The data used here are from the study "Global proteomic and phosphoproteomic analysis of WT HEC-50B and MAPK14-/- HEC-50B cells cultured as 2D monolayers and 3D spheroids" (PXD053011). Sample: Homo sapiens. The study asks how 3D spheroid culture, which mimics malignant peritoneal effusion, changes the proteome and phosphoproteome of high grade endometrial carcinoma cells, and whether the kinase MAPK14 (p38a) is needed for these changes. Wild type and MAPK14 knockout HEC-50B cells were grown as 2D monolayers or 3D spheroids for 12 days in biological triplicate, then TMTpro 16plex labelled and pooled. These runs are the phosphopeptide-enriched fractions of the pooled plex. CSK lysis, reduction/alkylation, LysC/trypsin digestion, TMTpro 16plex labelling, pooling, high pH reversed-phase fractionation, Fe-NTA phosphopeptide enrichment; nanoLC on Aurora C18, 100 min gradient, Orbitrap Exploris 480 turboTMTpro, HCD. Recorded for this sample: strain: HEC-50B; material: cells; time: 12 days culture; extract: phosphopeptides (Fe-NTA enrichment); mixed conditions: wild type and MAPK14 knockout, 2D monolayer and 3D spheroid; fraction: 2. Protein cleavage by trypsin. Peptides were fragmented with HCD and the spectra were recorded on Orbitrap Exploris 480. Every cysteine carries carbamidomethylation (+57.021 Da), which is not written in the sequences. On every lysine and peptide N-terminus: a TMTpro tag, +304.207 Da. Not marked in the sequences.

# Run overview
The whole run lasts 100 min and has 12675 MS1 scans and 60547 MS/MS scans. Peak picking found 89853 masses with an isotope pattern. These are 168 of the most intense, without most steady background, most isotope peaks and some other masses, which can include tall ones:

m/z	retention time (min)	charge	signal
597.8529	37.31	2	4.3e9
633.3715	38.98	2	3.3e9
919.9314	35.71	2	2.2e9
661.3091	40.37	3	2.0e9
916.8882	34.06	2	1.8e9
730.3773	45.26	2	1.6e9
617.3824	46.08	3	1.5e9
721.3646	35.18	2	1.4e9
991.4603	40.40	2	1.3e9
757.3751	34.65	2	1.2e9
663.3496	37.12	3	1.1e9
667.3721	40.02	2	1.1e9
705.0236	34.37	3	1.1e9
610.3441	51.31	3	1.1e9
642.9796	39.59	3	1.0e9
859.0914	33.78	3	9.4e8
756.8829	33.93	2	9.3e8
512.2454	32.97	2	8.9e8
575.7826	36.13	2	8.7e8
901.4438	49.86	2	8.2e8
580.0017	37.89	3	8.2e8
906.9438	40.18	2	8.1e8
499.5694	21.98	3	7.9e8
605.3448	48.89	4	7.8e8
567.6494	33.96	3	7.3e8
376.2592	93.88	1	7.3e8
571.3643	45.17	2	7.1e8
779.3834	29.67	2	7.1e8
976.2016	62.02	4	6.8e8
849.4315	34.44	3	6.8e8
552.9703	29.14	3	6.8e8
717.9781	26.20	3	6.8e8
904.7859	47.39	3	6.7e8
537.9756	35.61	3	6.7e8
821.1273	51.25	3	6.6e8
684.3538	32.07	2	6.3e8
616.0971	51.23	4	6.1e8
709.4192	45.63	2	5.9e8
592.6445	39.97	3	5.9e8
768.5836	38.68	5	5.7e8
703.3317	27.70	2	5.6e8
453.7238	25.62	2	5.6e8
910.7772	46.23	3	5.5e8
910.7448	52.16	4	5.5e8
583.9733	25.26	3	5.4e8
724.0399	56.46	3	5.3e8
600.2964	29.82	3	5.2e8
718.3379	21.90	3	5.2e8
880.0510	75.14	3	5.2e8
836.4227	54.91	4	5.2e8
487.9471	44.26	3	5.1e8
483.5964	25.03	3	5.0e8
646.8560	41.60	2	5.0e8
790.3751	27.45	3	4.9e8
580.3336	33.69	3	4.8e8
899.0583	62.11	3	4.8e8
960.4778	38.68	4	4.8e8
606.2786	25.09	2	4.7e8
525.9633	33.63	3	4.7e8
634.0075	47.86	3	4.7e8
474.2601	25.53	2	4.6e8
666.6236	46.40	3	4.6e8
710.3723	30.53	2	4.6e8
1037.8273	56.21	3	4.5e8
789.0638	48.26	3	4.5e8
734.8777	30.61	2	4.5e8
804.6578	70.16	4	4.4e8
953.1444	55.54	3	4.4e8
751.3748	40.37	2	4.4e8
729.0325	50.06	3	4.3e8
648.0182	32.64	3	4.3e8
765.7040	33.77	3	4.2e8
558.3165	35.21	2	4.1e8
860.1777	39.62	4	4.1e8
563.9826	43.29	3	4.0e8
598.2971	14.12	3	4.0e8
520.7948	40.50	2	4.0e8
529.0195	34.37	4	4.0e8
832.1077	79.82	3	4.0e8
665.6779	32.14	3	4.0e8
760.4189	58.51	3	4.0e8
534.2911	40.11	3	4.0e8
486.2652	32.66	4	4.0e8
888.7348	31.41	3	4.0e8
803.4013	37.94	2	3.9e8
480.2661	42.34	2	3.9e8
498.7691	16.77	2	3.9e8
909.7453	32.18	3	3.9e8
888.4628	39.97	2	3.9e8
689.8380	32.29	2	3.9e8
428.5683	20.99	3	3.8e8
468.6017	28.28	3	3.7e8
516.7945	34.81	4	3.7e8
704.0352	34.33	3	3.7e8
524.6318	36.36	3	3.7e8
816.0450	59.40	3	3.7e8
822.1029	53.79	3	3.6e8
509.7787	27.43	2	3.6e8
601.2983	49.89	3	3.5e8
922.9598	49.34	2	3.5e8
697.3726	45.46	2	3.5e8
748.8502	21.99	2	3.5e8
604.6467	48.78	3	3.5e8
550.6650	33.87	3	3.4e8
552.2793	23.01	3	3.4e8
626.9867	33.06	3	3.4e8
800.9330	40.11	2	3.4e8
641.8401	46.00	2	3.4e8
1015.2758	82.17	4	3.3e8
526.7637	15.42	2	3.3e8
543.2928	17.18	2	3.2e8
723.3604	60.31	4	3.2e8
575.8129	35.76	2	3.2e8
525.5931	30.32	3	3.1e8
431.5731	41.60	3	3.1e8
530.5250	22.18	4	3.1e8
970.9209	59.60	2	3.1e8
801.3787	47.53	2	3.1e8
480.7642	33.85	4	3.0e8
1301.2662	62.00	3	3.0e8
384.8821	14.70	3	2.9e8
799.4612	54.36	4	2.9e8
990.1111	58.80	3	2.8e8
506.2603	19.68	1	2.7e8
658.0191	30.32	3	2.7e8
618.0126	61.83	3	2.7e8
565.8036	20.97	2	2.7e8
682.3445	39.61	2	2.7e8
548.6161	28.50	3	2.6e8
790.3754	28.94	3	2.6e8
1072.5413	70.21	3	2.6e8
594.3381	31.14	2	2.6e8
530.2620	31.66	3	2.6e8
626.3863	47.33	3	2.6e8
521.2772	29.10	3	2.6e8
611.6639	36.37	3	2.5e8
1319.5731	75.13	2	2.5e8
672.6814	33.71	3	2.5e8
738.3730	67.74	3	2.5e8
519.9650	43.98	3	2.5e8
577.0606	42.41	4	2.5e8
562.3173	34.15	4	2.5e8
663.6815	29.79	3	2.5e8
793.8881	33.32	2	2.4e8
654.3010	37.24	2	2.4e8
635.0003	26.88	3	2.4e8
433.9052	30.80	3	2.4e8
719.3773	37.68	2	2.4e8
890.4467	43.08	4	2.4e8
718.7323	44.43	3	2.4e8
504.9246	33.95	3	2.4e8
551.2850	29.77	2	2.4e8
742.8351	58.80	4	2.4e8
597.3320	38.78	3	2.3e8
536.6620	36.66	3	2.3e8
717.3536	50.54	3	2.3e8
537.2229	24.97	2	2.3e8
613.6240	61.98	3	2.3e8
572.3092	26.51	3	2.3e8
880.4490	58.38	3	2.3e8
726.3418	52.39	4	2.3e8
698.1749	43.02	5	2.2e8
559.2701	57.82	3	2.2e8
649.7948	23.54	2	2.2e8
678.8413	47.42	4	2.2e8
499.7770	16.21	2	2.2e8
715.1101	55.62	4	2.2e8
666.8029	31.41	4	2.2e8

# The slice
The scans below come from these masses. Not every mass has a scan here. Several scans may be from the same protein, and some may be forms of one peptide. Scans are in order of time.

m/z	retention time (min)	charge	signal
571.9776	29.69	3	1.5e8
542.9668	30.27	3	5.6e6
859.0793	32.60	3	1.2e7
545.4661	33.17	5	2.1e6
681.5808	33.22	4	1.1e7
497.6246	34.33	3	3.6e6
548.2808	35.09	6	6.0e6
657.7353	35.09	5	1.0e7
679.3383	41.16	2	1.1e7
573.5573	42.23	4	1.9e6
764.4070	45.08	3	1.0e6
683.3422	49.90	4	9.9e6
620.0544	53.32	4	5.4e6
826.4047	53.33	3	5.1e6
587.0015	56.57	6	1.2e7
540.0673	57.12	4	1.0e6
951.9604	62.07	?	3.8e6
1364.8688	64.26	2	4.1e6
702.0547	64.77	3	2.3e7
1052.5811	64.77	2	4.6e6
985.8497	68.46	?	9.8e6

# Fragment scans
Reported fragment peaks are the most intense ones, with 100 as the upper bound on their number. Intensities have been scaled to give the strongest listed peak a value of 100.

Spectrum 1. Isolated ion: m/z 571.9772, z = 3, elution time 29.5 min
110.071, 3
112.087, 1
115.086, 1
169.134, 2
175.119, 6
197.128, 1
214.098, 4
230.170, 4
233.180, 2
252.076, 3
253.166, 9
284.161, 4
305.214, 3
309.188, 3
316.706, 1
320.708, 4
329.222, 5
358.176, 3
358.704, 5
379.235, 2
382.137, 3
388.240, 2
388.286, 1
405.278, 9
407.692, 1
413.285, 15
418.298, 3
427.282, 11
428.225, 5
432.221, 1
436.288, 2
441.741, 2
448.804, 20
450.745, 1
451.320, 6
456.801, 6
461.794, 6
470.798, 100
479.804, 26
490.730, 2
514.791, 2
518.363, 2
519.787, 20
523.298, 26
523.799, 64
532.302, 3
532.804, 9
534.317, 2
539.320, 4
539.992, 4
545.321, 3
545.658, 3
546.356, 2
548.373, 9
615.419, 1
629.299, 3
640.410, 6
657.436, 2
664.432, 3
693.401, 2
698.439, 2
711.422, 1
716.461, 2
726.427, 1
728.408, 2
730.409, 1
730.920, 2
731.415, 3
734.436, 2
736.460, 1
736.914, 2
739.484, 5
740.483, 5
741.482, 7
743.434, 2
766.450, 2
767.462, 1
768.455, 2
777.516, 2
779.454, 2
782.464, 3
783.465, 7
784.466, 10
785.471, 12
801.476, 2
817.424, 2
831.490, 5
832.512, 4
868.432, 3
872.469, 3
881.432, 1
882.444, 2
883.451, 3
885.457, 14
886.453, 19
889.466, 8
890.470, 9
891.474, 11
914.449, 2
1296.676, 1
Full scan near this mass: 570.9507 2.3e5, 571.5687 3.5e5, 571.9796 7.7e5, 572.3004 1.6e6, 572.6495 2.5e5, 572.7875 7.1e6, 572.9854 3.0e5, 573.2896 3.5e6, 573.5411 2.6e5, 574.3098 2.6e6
Call: SRS[Phospho]PAPPADK
Confidence in the match: medium
Runners-up: S[Phospho]RSPAPPADK (very low)
The doubt is over which residue is modified.
Source protein: Nuclear receptor corepressor 2 (NCOR2, Q9Y618)
Interpreted peaks (first sequence): 451.32 -> y1, 831.49 -> y5, 539.32 -> precursor-H3PO4^3, 358.18 -> b3^2, 305.21 -> cleaved tag, 309.19 -> b3-H3PO4^2, 734.44 -> y4, 112.09 -> Imm-R-NH3

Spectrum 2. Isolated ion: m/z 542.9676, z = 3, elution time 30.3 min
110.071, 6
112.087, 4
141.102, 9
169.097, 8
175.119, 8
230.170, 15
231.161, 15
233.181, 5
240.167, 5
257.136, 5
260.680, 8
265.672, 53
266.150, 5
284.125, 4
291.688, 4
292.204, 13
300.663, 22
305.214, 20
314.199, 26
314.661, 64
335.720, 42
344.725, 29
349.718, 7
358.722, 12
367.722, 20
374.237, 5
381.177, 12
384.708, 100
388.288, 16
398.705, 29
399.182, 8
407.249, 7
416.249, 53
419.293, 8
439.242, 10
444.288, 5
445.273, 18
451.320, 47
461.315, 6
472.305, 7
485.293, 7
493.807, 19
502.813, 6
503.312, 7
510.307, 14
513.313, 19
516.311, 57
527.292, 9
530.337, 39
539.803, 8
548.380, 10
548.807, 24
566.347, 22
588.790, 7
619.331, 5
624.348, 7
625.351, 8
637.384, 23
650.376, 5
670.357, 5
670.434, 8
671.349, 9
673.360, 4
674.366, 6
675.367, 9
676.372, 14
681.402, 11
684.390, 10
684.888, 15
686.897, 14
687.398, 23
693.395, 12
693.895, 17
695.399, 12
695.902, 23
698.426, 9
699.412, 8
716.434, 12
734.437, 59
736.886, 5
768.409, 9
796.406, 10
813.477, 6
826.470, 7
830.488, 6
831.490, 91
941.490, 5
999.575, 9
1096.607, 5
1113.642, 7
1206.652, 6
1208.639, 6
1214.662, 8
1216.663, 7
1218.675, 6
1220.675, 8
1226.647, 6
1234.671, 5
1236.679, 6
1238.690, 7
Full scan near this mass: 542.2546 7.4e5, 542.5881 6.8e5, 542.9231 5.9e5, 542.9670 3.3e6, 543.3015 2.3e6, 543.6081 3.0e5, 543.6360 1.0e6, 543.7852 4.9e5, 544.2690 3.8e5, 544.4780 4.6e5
Call: RS[Phospho]PAPPADK
Confidence in the match: high
Runners-up: none
Source protein: Nuclear receptor corepressor 2 (NCOR2, Q9Y618)
Interpreted peaks: 831.49 -> y5, 314.66 -> b2^2, 734.44 -> y4, 416.25 -> y5^2, 265.67 -> b2-H3PO4^2, 451.32 -> y1, 530.34 -> b2-H3PO4, 398.71 -> b4^2, 314.20 -> b3-H3PO4^2, 637.38 -> y3, 566.35 -> y2, 305.21 -> cleaved tag, 367.72 -> y4^2, 231.16 -> b1^2, 510.31 -> precursor-H3PO4^3, 381.18 -> internal-PPAD, 796.41 -> b4, 768.41 -> a4, 698.43 -> b4-H3PO4, 999.58 -> y7, 141.10 -> internal-PA-CO, 169.10 -> internal-PA, 539.80 -> b8-H3PO4^2, 349.72 -> b4-H3PO4^2, 588.79 -> b8^2, 461.32 -> b1, 813.48 -> y5-H2O, 266.15 -> internal-PAP, 112.09 -> Imm-R-NH3, 284.13 -> internal-PAD

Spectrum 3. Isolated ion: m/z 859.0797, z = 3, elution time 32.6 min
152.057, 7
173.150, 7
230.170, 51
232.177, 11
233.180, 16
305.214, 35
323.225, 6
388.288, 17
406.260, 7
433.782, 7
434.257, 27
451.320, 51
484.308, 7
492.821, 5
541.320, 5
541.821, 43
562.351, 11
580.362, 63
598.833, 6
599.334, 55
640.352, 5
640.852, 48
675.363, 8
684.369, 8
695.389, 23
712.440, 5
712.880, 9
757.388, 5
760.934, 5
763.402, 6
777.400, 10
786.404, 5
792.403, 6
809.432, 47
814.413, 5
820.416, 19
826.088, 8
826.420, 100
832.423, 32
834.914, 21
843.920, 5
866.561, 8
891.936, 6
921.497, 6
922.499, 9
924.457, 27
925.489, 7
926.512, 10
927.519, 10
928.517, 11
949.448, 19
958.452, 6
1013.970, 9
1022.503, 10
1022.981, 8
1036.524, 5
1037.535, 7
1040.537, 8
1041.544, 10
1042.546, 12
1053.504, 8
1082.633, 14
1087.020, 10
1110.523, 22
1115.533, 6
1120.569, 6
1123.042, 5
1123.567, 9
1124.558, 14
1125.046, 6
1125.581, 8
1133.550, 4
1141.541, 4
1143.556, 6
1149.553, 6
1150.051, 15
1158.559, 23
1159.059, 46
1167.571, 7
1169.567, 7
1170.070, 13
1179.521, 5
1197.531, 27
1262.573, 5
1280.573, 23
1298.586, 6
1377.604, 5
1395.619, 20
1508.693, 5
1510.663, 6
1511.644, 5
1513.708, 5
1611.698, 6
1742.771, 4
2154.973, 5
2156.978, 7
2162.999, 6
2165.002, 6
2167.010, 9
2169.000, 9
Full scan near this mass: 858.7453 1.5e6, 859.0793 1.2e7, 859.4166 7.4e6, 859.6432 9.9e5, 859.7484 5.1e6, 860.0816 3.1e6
Call: EKTDDT[Phospho]SGEDNDEK
Confidence in the match: fairly high
Runners-up: EKTDDTS[Phospho]GEDNDEK (very low)
The doubt is over which residue is modified.
Source protein: Nuclear receptor corepressor 2 (NCOR2, Q9Y618)
Interpreted peaks (first sequence): 826.42 -> precursor-H3PO4^3, 580.36 -> y2, 599.33 -> b5^2, 451.32 -> y1, 640.85 -> b6-H3PO4^2, 809.43 -> y4, 541.82 -> b4^2, 305.21 -> cleaved tag, 924.46 -> y5, 434.26 -> b1, 695.39 -> y3, 1110.52 -> y7, 834.91 -> b10-H3PO4^2, 1395.62 -> y10-H3PO4, 949.45 -> b12-H3PO4^2, 1082.63 -> b4, 562.35 -> y2-H2O, 777.40 -> b9-H3PO4^2, 1022.50 -> y13-H3PO4^2, 712.88 -> b8-H3PO4^2, 1013.97 -> b13-H3PO4^2, 684.37 -> b7-H3PO4^2, 1053.50 -> y6, 866.56 -> b2, 406.26 -> a1, 484.31 -> b3^2, 433.78 -> b2^2, 792.40 -> y4-NH3, 1611.70 -> y12-H3PO4, 891.94 -> b11-H3PO4^2

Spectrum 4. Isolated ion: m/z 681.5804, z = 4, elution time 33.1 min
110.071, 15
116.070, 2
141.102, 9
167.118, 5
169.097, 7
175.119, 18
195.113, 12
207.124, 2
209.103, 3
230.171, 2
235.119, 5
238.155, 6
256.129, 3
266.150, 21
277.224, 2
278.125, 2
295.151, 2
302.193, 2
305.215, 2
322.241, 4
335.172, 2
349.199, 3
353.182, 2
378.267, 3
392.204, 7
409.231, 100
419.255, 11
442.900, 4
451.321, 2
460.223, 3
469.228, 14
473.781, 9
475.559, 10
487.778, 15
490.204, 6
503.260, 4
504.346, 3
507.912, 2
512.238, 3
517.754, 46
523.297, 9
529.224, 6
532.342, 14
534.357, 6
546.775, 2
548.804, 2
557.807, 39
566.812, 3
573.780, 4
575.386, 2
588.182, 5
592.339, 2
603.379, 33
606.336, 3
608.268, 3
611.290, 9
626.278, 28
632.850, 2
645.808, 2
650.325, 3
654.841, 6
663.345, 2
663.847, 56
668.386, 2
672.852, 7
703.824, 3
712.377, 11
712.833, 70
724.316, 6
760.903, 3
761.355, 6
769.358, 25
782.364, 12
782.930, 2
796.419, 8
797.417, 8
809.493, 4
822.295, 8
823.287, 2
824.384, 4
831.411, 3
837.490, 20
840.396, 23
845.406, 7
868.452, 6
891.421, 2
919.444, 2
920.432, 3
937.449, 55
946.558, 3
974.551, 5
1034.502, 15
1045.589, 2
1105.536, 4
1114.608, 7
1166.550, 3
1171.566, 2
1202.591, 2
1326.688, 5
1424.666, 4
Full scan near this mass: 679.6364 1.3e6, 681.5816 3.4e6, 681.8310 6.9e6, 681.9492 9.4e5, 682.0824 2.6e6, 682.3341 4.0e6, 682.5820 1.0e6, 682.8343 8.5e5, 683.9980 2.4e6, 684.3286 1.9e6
Call: NLAPHHAS[Phospho]PDPPAPPASASDPHR
Confidence in the match: high
Runners-up: none
Source protein: Nuclear receptor corepressor 2 (NCOR2, Q9Y618)
Interpreted peaks: 409.23 -> y3, 712.83 -> b10^2, 663.85 -> b10-H3PO4^2, 937.45 -> y9, 517.75 -> y10^2, 557.81 -> b8-H3PO4^2, 603.38 -> b3, 769.36 -> y7, 840.40 -> y8, 266.15 -> internal-PPA, 837.49 -> b5, 175.12 -> y1, 110.07 -> Imm-H, 487.78 -> b6^2, 1034.50 -> y10, 532.34 -> b2, 469.23 -> y9^2, 195.11 -> internal-PP, 712.38 -> b11-H3PO4^2, 419.26 -> b1, 475.56 -> b10^3, 141.10 -> internal-AP-CO, 523.30 -> b7^2, 611.29 -> y5, 796.42 -> b13-H3PO4^2, 392.20 -> y3-NH3, 1114.61 -> b8-H3PO4, 845.41 -> b13^2, 169.10 -> internal-AP, 529.22 -> internal-PASASD, 761.36 -> b11^2, 235.12 -> internal-PH, 974.55 -> b6, 167.12 -> internal-PP-CO, 1326.69 -> b10-H3PO4, 1424.67 -> b10, 809.49 -> a5, 1105.54 -> y11, 256.13 -> internal-PAS, 606.34 -> b9-H3PO4^2, 760.90 -> b12-H3PO4^2, 209.10 -> internal-HA, 460.22 -> y9-H2O^2, 703.82 -> b10-H2O^2, 650.33 -> y13^2, 504.35 -> a2, 349.20 -> b7^3, 946.56 -> a6, 1045.59 -> b7, 353.18 -> internal-PPAS, 507.91 -> b11^3, 919.44 -> y9-H2O, 1202.59 -> y12, 575.39 -> a3, 305.22 -> cleaved tag, 207.12 -> internal-PH-CO, 295.15 -> y2-NH3

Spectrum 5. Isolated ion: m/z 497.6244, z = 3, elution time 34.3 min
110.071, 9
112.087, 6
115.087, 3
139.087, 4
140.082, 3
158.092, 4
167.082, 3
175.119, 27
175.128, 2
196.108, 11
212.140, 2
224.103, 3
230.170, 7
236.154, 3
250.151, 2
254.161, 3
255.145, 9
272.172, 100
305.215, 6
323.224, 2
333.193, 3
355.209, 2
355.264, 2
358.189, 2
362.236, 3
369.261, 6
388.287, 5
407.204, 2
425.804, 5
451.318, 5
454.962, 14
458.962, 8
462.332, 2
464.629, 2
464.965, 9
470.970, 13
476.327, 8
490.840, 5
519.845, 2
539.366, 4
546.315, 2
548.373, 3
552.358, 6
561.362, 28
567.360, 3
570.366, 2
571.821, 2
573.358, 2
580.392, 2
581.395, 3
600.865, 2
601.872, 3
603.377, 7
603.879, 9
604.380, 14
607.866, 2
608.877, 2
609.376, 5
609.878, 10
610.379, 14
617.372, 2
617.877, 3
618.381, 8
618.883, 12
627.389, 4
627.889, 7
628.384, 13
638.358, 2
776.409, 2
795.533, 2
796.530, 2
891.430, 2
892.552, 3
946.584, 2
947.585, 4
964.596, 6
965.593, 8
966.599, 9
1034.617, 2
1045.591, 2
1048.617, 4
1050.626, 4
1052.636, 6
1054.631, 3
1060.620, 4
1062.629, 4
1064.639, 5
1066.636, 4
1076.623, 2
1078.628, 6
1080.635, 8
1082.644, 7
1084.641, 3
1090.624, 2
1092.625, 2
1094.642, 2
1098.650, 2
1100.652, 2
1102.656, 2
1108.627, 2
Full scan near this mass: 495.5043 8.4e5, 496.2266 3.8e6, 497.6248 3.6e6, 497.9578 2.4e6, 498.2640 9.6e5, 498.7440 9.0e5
Call: KLTST[Phospho]PR
Confidence in the match: high
Runners-up: none
Source protein: Nuclear receptor corepressor 2 (NCOR2, Q9Y618)
Interpreted peaks: 272.17 -> y2, 561.36 -> b5-H3PO4^2, 175.12 -> y1, 464.97 -> precursor-H3PO4^3, 255.15 -> y2-NH3, 476.33 -> b3^2, 305.22 -> cleaved tag, 369.26 -> b1^2, 112.09 -> Imm-R-NH3, 425.80 -> b2^2, 158.09 -> y1-NH3, 254.16 -> y2-H2O, 355.21 -> y3-H3PO4, 519.85 -> b4^2

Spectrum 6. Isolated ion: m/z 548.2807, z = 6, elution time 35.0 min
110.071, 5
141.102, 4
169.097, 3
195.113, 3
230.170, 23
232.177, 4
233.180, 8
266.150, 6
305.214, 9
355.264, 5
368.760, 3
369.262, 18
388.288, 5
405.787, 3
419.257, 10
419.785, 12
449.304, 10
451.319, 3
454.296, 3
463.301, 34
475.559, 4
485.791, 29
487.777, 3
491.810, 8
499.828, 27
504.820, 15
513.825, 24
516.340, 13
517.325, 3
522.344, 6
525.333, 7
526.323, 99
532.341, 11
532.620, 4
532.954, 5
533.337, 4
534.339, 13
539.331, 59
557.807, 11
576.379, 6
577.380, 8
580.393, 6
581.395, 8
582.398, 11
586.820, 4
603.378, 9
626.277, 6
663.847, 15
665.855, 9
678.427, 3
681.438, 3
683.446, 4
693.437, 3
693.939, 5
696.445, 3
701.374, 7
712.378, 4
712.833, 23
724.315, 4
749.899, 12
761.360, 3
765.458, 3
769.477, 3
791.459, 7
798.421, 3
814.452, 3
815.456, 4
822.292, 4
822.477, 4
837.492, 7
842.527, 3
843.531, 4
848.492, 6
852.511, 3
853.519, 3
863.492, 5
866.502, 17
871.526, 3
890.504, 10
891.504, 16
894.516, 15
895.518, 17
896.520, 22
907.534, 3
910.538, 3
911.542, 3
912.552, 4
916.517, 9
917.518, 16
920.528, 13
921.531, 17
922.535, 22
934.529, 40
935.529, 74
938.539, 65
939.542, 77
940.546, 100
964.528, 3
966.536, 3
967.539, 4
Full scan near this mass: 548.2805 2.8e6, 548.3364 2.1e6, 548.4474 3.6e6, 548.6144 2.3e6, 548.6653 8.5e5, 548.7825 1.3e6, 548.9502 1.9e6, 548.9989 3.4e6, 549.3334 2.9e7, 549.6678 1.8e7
Compared with scan 4, this peptide measures about 561.35 Da heavier. Shared peaks include that scan's b1, b2, b3, b5, b6^2, b10^2, b10^3 and b11^2. Moved by the same mass, divided by the ion's charge: that scan's y9^2 to 749.90 (y11^2 here), y10^2 to 798.42 (y12^2 here).
Call: NLAPHHAS[Phospho]PDPPAPPASASDPHREK
Confidence in the match: fairly high
Runners-up: none
Source protein: Nuclear receptor corepressor 2 (NCOR2, Q9Y618)
Interpreted peaks: 485.79 -> y5^2, 712.83 -> b10^2, 663.85 -> b10-H3PO4^2, 749.90 -> y11^2, 532.34 -> b2, 557.81 -> b8-H3PO4^2, 419.26 -> b1, 305.21 -> cleaved tag, 665.86 -> y9^2, 603.38 -> b3, 701.37 -> y10^2, 837.49 -> b5, 110.07 -> Imm-H, 532.95 -> y12^3 13C, 475.56 -> b10^3, 532.62 -> y12^3, 586.82 -> y7^2, 712.38 -> b11-H3PO4^2, 451.32 -> y1, 798.42 -> y12^2, 487.78 -> b6^2, 761.36 -> b11^2

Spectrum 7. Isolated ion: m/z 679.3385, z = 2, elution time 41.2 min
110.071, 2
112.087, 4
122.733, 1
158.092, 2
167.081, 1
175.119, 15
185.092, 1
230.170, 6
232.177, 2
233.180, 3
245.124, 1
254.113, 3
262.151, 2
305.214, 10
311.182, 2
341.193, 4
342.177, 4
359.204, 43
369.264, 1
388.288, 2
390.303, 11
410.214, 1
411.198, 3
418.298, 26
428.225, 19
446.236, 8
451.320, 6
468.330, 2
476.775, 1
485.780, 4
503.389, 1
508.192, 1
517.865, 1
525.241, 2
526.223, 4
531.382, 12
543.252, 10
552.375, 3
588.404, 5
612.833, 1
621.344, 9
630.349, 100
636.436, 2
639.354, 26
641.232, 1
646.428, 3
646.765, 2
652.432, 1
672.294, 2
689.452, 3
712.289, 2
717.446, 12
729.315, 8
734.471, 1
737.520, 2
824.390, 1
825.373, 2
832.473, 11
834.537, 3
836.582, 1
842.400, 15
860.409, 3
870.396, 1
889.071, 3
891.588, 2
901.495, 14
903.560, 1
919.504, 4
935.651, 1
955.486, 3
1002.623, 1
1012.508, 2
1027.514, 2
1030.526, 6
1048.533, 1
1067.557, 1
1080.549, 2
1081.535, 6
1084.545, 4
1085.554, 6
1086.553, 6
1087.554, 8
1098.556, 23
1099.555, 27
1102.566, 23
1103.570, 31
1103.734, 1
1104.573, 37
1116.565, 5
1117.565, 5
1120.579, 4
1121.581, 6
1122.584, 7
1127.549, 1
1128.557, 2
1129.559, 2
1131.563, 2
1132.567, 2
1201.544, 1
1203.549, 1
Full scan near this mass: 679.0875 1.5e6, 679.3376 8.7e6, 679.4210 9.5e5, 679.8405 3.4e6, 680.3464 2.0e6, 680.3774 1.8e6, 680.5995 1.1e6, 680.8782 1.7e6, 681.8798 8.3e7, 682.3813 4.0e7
Call: IIGEDS[Phospho]PSR
Confidence in the match: high
Runners-up: none
Source protein: Nuclear receptor corepressor 2 (NCOR2, Q9Y618)
Interpreted peaks: 630.35 -> precursor-H3PO4^2, 359.20 -> y3, 418.30 -> b1, 428.23 -> y4-H3PO4, 842.40 -> y8-H3PO4, 175.12 -> y1, 901.50 -> b6-H3PO4, 531.38 -> b2, 717.45 -> b4, 832.47 -> b5, 390.30 -> a1, 543.25 -> y5-H3PO4, 305.21 -> cleaved tag, 729.32 -> y7-H3PO4, 588.40 -> b3, 342.18 -> y3-NH3, 341.19 -> y3-H2O, 112.09 -> Imm-R-NH3, 689.45 -> a4, 158.09 -> y1-NH3, 262.15 -> y2, 672.29 -> y6-H3PO4, 508.19 -> y4-H2O, 185.09 -> internal-PS, 167.08 -> internal-PS-H2O, 503.39 -> a2, 245.12 -> y2-NH3, 641.23 -> y5

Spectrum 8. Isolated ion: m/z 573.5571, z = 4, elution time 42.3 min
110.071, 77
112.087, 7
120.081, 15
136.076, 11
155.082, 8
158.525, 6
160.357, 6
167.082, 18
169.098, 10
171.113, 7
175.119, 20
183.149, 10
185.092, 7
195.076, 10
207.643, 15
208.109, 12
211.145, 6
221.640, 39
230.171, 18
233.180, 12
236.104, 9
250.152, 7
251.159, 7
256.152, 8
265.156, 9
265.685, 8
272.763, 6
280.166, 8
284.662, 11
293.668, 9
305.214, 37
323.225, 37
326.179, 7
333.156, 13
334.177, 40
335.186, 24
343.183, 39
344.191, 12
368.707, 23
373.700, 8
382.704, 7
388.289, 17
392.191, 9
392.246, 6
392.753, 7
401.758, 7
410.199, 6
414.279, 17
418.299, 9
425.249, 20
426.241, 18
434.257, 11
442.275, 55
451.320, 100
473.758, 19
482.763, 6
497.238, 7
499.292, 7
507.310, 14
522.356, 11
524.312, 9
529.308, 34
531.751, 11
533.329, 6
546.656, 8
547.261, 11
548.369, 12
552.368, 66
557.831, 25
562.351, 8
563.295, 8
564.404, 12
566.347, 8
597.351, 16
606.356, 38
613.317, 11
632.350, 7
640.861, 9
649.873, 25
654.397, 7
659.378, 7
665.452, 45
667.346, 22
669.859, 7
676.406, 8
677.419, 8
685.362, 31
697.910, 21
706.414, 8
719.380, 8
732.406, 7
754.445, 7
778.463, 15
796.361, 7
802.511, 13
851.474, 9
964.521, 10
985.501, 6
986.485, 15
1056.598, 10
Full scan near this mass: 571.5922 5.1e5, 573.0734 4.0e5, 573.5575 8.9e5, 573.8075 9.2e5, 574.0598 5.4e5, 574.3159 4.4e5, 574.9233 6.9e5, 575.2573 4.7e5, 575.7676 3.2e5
Call: HSSS[Phospho]PLSPGGPTHLTK
Confidence in the match: medium
Runners-up: HSS[Phospho]SPLSPGGPTHLTK (very low)
The doubt is over which residue is modified.
Source protein: Nuclear receptor corepressor 2 (NCOR2, Q9Y618)
Interpreted peaks (first sequence): 451.32 -> y1, 110.07 -> Imm-H, 552.37 -> y2, 442.28 -> b1, 665.45 -> y3, 221.64 -> b1^2, 343.18 -> b4-H3PO4^2, 606.36 -> y9^2, 305.21 -> cleaved tag, 529.31 -> b2, 685.36 -> b4-H3PO4, 649.87 -> y10^2, 557.83 -> y8^2, 167.08 -> internal-SP-H2O, 414.28 -> a1, 597.35 -> y9-H2O^2, 802.51 -> y4, 531.75 -> b7-H2O^2, 547.26 -> internal-PGGPTH, 183.15 -> internal-PL-CO, 265.16 -> b2^2, 640.86 -> y10-H2O^2, 256.15 -> b2-H2O^2, 155.08 -> internal-PG, 706.41 -> y11^2, 401.76 -> y4^2, 185.09 -> internal-SP, 497.24 -> b6^2, 392.75 -> y4-H2O^2, 211.15 -> internal-PL

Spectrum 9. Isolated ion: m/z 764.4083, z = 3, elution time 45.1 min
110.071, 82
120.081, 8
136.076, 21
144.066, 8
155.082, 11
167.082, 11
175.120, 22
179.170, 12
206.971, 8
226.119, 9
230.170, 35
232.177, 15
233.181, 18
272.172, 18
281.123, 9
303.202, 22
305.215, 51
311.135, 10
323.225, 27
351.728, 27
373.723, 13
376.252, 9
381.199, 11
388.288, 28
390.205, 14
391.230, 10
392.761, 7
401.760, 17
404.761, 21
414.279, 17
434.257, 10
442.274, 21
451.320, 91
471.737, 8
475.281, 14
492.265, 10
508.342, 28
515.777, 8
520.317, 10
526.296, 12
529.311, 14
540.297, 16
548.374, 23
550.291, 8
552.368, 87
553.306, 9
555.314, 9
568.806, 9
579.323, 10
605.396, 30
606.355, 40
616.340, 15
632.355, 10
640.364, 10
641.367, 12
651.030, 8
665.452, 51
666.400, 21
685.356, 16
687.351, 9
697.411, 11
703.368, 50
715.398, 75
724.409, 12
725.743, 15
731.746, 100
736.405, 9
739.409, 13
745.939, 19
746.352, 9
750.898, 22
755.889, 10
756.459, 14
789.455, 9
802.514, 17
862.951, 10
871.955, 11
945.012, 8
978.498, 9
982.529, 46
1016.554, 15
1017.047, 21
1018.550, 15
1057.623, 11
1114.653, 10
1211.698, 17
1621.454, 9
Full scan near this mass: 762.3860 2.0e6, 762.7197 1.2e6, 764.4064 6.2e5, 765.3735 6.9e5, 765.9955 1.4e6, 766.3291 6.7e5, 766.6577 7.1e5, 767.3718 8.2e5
Call: HSSSPLS[Phospho]PGGPTHLTK
Confidence in the match: high
Runners-up: none
Source protein: Nuclear receptor corepressor 2 (NCOR2, Q9Y618)
Interpreted peaks: 731.75 -> precursor-H3PO4^3, 451.32 -> y1, 552.37 -> y2, 110.07 -> Imm-H, 665.45 -> y3, 305.22 -> cleaved tag, 703.37 -> b4, 982.53 -> b7-H3PO4, 606.36 -> y9^2, 442.27 -> b1, 745.94 -> y12-H3PO4^2, 414.28 -> a1, 401.76 -> y4^2, 802.51 -> y4, 1211.70 -> y9, 540.30 -> b8-H3PO4^2, 685.36 -> b4-H2O, 616.34 -> b3, 529.31 -> b2, 155.08 -> internal-PG, 1057.62 -> y7, 697.41 -> y11-H3PO4^2, 871.96 -> b15-H3PO4^2, 520.32 -> y7-H2O^2, 1114.65 -> y8, 568.81 -> b9-H3PO4^2, 789.46 -> y13-H3PO4^2

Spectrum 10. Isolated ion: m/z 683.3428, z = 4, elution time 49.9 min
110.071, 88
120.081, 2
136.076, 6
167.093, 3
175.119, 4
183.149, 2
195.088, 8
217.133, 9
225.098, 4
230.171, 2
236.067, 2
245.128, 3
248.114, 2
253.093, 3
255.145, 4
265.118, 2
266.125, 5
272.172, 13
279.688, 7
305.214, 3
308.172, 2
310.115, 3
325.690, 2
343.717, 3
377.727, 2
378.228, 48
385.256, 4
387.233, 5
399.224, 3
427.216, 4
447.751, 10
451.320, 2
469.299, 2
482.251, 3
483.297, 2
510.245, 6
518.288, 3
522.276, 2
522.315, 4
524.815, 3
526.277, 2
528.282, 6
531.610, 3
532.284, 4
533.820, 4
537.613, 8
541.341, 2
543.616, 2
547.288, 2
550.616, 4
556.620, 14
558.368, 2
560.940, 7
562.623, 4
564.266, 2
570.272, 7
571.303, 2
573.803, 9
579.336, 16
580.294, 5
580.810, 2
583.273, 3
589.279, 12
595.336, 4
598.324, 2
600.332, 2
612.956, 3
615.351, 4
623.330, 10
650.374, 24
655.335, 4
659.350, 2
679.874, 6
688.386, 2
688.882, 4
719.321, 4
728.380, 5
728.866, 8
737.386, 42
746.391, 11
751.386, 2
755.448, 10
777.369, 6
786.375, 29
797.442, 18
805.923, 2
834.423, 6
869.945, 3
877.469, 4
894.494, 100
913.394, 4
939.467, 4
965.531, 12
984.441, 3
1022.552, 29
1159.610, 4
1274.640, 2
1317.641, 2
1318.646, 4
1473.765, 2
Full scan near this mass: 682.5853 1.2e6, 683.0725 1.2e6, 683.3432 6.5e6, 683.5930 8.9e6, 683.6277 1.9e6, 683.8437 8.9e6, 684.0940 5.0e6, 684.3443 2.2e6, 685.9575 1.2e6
Call: PRQS[Phospho]PLTYEDHGAPFAGHLPR
Confidence in the match: high
Runners-up: none
Source protein: Nuclear receptor corepressor 2 (NCOR2, Q9Y618)
Interpreted peaks: 894.49 -> y8, 110.07 -> Imm-H, 378.23 -> b4-H3PO4^2, 737.39 -> b10-H3PO4^2, 786.38 -> b10^2, 1022.55 -> y10, 650.37 -> y6, 797.44 -> y7, 579.34 -> y5, 272.17 -> y2, 965.53 -> y9, 589.28 -> b12^3, 755.45 -> b4-H3PO4, 447.75 -> y8^2, 623.33 -> internal-PFAGHL, 573.80 -> b7-H2O^2, 217.13 -> internal-PF-CO, 728.87 -> b9^2, 195.09 -> internal-HG, 570.27 -> b11^3, 279.69 -> b2^2, 510.25 -> internal-PFAGH, 679.87 -> b9-H3PO4^2, 136.08 -> Imm-Y, 777.37 -> b10-H2O^2, 834.42 -> b12-H3PO4^2, 266.13 -> internal-HGA, 1159.61 -> y11, 522.32 -> y4, 877.47 -> y8-NH3, 533.82 -> b7-H3PO4^2, 385.26 -> y3, 175.12 -> y1, 255.15 -> y2-NH3, 532.28 -> b6^2, 655.34 -> b8-H2O^2, 939.47 -> y17^2, 225.10 -> internal-DH-CO, 427.22 -> b4^2, 719.32 -> internal-PLTYED, 615.35 -> b8-H3PO4^2, 343.72 -> b3^2, 245.13 -> internal-PF, 869.95 -> b13-H3PO4^2, 310.12 -> internal-DHG, 305.21 -> cleaved tag, 167.09 -> internal-HG-CO, 399.22 -> y7^2, 253.09 -> internal-DH, 612.96 -> b13^3, 1274.64 -> y12, 1473.77 -> b10-H3PO4, 308.17 -> internal-GHL, 805.92 -> b11-H3PO4^2, 120.08 -> Imm-F, 558.37 -> b2, 325.69 -> y6^2, 483.30 -> b6-H3PO4^2, 541.34 -> b2-NH3, 265.12 -> internal-TY

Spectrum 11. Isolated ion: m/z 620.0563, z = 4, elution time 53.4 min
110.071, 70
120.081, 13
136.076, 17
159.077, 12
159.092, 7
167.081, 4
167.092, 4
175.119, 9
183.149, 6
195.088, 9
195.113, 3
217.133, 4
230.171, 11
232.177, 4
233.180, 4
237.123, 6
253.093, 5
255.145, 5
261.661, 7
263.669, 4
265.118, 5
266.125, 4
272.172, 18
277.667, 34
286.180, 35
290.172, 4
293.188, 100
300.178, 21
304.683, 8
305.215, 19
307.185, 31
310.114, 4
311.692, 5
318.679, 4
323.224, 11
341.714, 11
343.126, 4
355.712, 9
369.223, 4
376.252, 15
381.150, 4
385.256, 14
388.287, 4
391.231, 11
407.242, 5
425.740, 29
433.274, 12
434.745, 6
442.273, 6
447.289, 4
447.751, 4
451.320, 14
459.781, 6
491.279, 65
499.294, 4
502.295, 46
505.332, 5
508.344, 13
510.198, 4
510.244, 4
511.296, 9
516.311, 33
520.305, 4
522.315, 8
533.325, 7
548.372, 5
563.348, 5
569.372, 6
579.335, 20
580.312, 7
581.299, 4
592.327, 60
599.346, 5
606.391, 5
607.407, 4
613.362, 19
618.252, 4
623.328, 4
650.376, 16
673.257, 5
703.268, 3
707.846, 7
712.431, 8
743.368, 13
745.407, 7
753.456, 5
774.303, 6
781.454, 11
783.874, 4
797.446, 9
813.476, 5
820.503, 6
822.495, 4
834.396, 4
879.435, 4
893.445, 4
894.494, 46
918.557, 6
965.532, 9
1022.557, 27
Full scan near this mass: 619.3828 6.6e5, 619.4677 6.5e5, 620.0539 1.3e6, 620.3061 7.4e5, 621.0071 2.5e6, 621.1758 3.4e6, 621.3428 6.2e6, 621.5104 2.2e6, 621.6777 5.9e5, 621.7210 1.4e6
Against scan 10, the neutral mass is about 253.15 Da lighter. The peaks in common include that scan's y4, y5, y6, y7, y8, y8^2, y9 and y10.
Call: QS[Phospho]PLTYEDHGAPFAGHLPR
Confidence in the match: high
Runners-up: none
Source protein: Nuclear receptor corepressor 2 (NCOR2, Q9Y618)
Interpreted peaks: 110.07 -> Imm-H, 894.49 -> y8, 502.30 -> b2-H3PO4, 1022.56 -> y10, 579.34 -> y5, 305.22 -> cleaved tag, 272.17 -> y2, 136.08 -> Imm-Y, 650.38 -> y6, 385.26 -> y3, 120.08 -> Imm-F, 743.37 -> b11-H3PO4^2, 433.27 -> b1, 175.12 -> y1, 797.45 -> y7, 965.53 -> y9, 712.43 -> b4-H3PO4, 522.32 -> y4, 707.85 -> b10-H3PO4^2, 580.31 -> y11^2, 261.66 -> y4^2, 599.35 -> b3-H3PO4, 813.48 -> b5-H3PO4, 255.15 -> y2-NH3, 310.11 -> internal-DHG, 783.87 -> y14^2, 266.13 -> internal-HGA, 447.75 -> y8^2, 834.40 -> y15^2, 893.45 -> b5-H2O, 510.24 -> internal-PFAGH, 623.33 -> internal-PFAGHL, 381.15 -> internal-DHGA, 290.17 -> y5^2

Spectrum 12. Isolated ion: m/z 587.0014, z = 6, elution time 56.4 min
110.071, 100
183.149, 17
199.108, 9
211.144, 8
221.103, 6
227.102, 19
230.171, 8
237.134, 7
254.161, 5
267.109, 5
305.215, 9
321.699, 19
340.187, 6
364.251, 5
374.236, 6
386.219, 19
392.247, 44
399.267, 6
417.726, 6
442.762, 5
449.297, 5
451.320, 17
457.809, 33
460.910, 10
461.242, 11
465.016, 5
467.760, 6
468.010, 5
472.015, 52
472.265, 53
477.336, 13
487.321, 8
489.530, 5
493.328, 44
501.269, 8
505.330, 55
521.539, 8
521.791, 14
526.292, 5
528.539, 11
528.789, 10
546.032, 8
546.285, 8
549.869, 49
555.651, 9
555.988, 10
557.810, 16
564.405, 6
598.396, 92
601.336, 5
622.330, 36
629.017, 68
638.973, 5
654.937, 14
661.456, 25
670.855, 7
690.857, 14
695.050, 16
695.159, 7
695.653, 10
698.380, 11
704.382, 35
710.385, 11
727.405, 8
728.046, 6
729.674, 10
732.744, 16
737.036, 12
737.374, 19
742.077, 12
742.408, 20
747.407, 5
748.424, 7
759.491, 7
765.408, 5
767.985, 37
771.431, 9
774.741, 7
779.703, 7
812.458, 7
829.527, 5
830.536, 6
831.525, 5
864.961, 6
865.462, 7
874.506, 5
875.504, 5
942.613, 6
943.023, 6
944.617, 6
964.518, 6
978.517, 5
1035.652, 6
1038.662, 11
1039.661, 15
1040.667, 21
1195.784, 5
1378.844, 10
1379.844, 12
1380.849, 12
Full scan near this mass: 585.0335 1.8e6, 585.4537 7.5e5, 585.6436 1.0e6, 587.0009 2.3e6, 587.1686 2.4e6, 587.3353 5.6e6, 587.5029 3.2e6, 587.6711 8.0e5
Call: SIHEIPREELRHT[Phospho]PELPLAPRPLK
Confidence in the match: high
Runners-up: none
Source protein: Nuclear receptor corepressor 2 (NCOR2, Q9Y618)
Interpreted peaks: 110.07 -> Imm-H, 598.40 -> y8^2, 505.33 -> b2, 549.87 -> y7^2, 493.33 -> y6^2, 392.25 -> b1, 767.99 -> y11^2, 457.81 -> y5^2, 661.46 -> y3, 321.70 -> b3^2, 386.22 -> b4^2, 737.37 -> b15^3 13C, 227.10 -> internal-PE, 451.32 -> y1, 183.15 -> internal-IP-CO, 654.94 -> y9^2, 521.79 -> y23^6, 477.34 -> a2, 737.04 -> b15^3, 698.38 -> b9^2, 555.99 -> b11^3 13C, 305.22 -> cleaved tag, 771.43 -> b4, 199.11 -> internal-PE-CO, 555.65 -> b11^3, 211.14 -> internal-IP, 487.32 -> b2-H2O, 774.74 -> b16^3, 340.19 -> internal-EIP, 564.41 -> y2, 399.27 -> y8^3, 943.02 -> b13-H3PO4^2, 601.34 -> b12^3, 1195.78 -> y8, 254.16 -> internal-PR, 449.30 -> y5-NH3^2, 442.76 -> b5^2, 364.25 -> a1, 267.11 -> internal-HE

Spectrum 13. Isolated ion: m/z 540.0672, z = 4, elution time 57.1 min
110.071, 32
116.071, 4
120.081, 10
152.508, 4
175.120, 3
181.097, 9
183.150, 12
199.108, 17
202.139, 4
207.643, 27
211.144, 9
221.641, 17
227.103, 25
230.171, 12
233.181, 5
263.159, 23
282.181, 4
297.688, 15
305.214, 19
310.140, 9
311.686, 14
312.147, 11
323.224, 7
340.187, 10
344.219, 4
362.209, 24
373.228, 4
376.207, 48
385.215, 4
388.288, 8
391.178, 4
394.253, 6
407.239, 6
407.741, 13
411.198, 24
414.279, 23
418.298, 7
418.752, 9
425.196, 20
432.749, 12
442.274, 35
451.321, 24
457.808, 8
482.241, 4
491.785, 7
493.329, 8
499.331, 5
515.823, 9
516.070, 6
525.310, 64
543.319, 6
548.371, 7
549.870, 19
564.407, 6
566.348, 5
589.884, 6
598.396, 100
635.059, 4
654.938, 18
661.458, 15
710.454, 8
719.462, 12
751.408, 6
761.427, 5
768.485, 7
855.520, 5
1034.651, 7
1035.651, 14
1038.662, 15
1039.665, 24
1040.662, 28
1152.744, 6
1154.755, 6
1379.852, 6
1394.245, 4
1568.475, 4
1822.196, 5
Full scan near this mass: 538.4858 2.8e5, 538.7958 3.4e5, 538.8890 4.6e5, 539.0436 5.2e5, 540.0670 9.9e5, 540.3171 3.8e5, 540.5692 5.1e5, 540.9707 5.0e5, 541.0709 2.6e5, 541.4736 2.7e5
Against scan 12, this peptide measures about 1359.73 Da lighter. Recurring here: scan 12's y1, y2, y3, y5^2, y6^2, y7^2, y8^2 and y9^2.
Call: HT[Phospho]PELPLAPRPLK
Confidence in the match: high
Runners-up: none
Source protein: Nuclear receptor corepressor 2 (NCOR2, Q9Y618)
Interpreted peaks: 598.40 -> y8^2, 525.31 -> b2-H3PO4, 376.21 -> b4-H3PO4^2, 442.27 -> b1, 110.07 -> Imm-H, 227.10 -> internal-PE, 451.32 -> y1, 263.16 -> b2-H3PO4^2, 414.28 -> a1, 425.20 -> b4^2, 549.87 -> y7^2, 305.21 -> cleaved tag, 654.94 -> y9^2, 199.11 -> internal-PE-CO, 221.64 -> b1^2, 661.46 -> y3, 311.69 -> b3-H3PO4^2, 719.46 -> y10^2, 183.15 -> internal-LP-CO, 432.75 -> b5-H3PO4^2, 312.15 -> b2^2, 340.19 -> internal-PEL, 211.14 -> internal-LP, 710.45 -> y10-H2O^2, 493.33 -> y6^2, 457.81 -> y5^2, 589.88 -> y8-NH3^2, 751.41 -> b4-H3PO4, 564.41 -> y2, 282.18 -> internal-PLA

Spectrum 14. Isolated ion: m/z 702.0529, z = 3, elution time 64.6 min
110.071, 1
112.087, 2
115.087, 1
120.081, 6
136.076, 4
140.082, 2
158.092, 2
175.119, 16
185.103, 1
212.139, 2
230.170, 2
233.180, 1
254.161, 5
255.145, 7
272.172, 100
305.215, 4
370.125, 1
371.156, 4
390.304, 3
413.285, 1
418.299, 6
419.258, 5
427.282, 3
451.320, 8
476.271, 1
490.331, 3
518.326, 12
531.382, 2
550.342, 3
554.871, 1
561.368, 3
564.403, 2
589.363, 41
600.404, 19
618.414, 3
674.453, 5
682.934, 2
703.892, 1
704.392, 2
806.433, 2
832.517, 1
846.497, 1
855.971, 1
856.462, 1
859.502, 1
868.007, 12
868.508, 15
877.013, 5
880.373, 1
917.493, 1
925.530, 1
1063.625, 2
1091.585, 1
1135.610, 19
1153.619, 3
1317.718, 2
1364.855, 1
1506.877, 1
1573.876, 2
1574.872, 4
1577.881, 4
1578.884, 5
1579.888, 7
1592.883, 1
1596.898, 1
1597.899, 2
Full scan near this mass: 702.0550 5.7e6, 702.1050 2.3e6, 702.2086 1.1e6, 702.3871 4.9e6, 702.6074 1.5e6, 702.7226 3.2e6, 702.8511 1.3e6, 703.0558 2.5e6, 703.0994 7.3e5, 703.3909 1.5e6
Call: LLS[Phospho]PRPSLLTPTGDPR
Confidence in the match: high
Runners-up: none
Source protein: Nuclear receptor corepressor 2 (NCOR2, Q9Y618)
Interpreted peaks: 272.17 -> y2, 600.40 -> b3-H3PO4, 1135.61 -> b7, 175.12 -> y1, 868.51 -> b14-H3PO4^2 13C, 868.01 -> b14-H3PO4^2, 255.15 -> y2-NH3, 418.30 -> b1, 254.16 -> y2-H2O, 371.16 -> internal-PTGD, 305.22 -> cleaved tag, 427.28 -> b5-H3PO4^2, 1153.62 -> y11, 390.30 -> a1, 531.38 -> b2, 112.09 -> Imm-R-NH3, 158.09 -> y1-NH3, 682.93 -> b10-H3PO4^2, 704.39 -> y13^2 13C, 703.89 -> y13^2, 476.27 -> b5^2, 1364.86 -> b10-H3PO4

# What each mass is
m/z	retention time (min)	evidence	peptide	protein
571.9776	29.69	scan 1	SRS[Phospho]PAPPADK (site uncertain)	NCOR2
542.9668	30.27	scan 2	RS[Phospho]PAPPADK	NCOR2
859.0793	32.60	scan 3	EKTDDT[Phospho]SGEDNDEK (site uncertain)	NCOR2
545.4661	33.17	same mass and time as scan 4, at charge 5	NLAPHHAS[Phospho]PDPPAPPASASDPHR	NCOR2
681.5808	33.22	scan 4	NLAPHHAS[Phospho]PDPPAPPASASDPHR	NCOR2
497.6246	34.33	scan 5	KLTST[Phospho]PR	NCOR2
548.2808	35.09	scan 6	NLAPHHAS[Phospho]PDPPAPPASASDPHREK	NCOR2
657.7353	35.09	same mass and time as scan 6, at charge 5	NLAPHHAS[Phospho]PDPPAPPASASDPHREK	NCOR2
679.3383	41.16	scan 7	IIGEDS[Phospho]PSR	NCOR2
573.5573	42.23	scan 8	HSSS[Phospho]PLSPGGPTHLTK (site uncertain)	NCOR2
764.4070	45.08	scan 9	HSSSPLS[Phospho]PGGPTHLTK	NCOR2
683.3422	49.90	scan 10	PRQS[Phospho]PLTYEDHGAPFAGHLPR	NCOR2
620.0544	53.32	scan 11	QS[Phospho]PLTYEDHGAPFAGHLPR	NCOR2
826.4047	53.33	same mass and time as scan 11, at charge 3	QS[Phospho]PLTYEDHGAPFAGHLPR	NCOR2
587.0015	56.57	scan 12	SIHEIPREELRHT[Phospho]PELPLAPRPLK	NCOR2
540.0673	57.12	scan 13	HT[Phospho]PELPLAPRPLK	NCOR2
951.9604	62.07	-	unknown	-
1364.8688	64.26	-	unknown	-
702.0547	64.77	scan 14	LLS[Phospho]PRPSLLTPTGDPR	NCOR2
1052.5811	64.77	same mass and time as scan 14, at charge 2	LLS[Phospho]PRPSLLTPTGDPR	NCOR2
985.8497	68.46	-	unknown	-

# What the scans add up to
- Scans 1, 2, 3, 4, 5, 6, 7, 8, 9, 10, 11, 12, 13 and 14: 13 peptides of Nuclear receptor corepressor 2 (NCOR2, Q9Y618). These scans cover residues 548-561, 937-952, 1023-1032, 1246-1254, 1424-1447, 1536-1556, 1584-1590, 1772-1787 and 1998-2022 of its 2514 residues.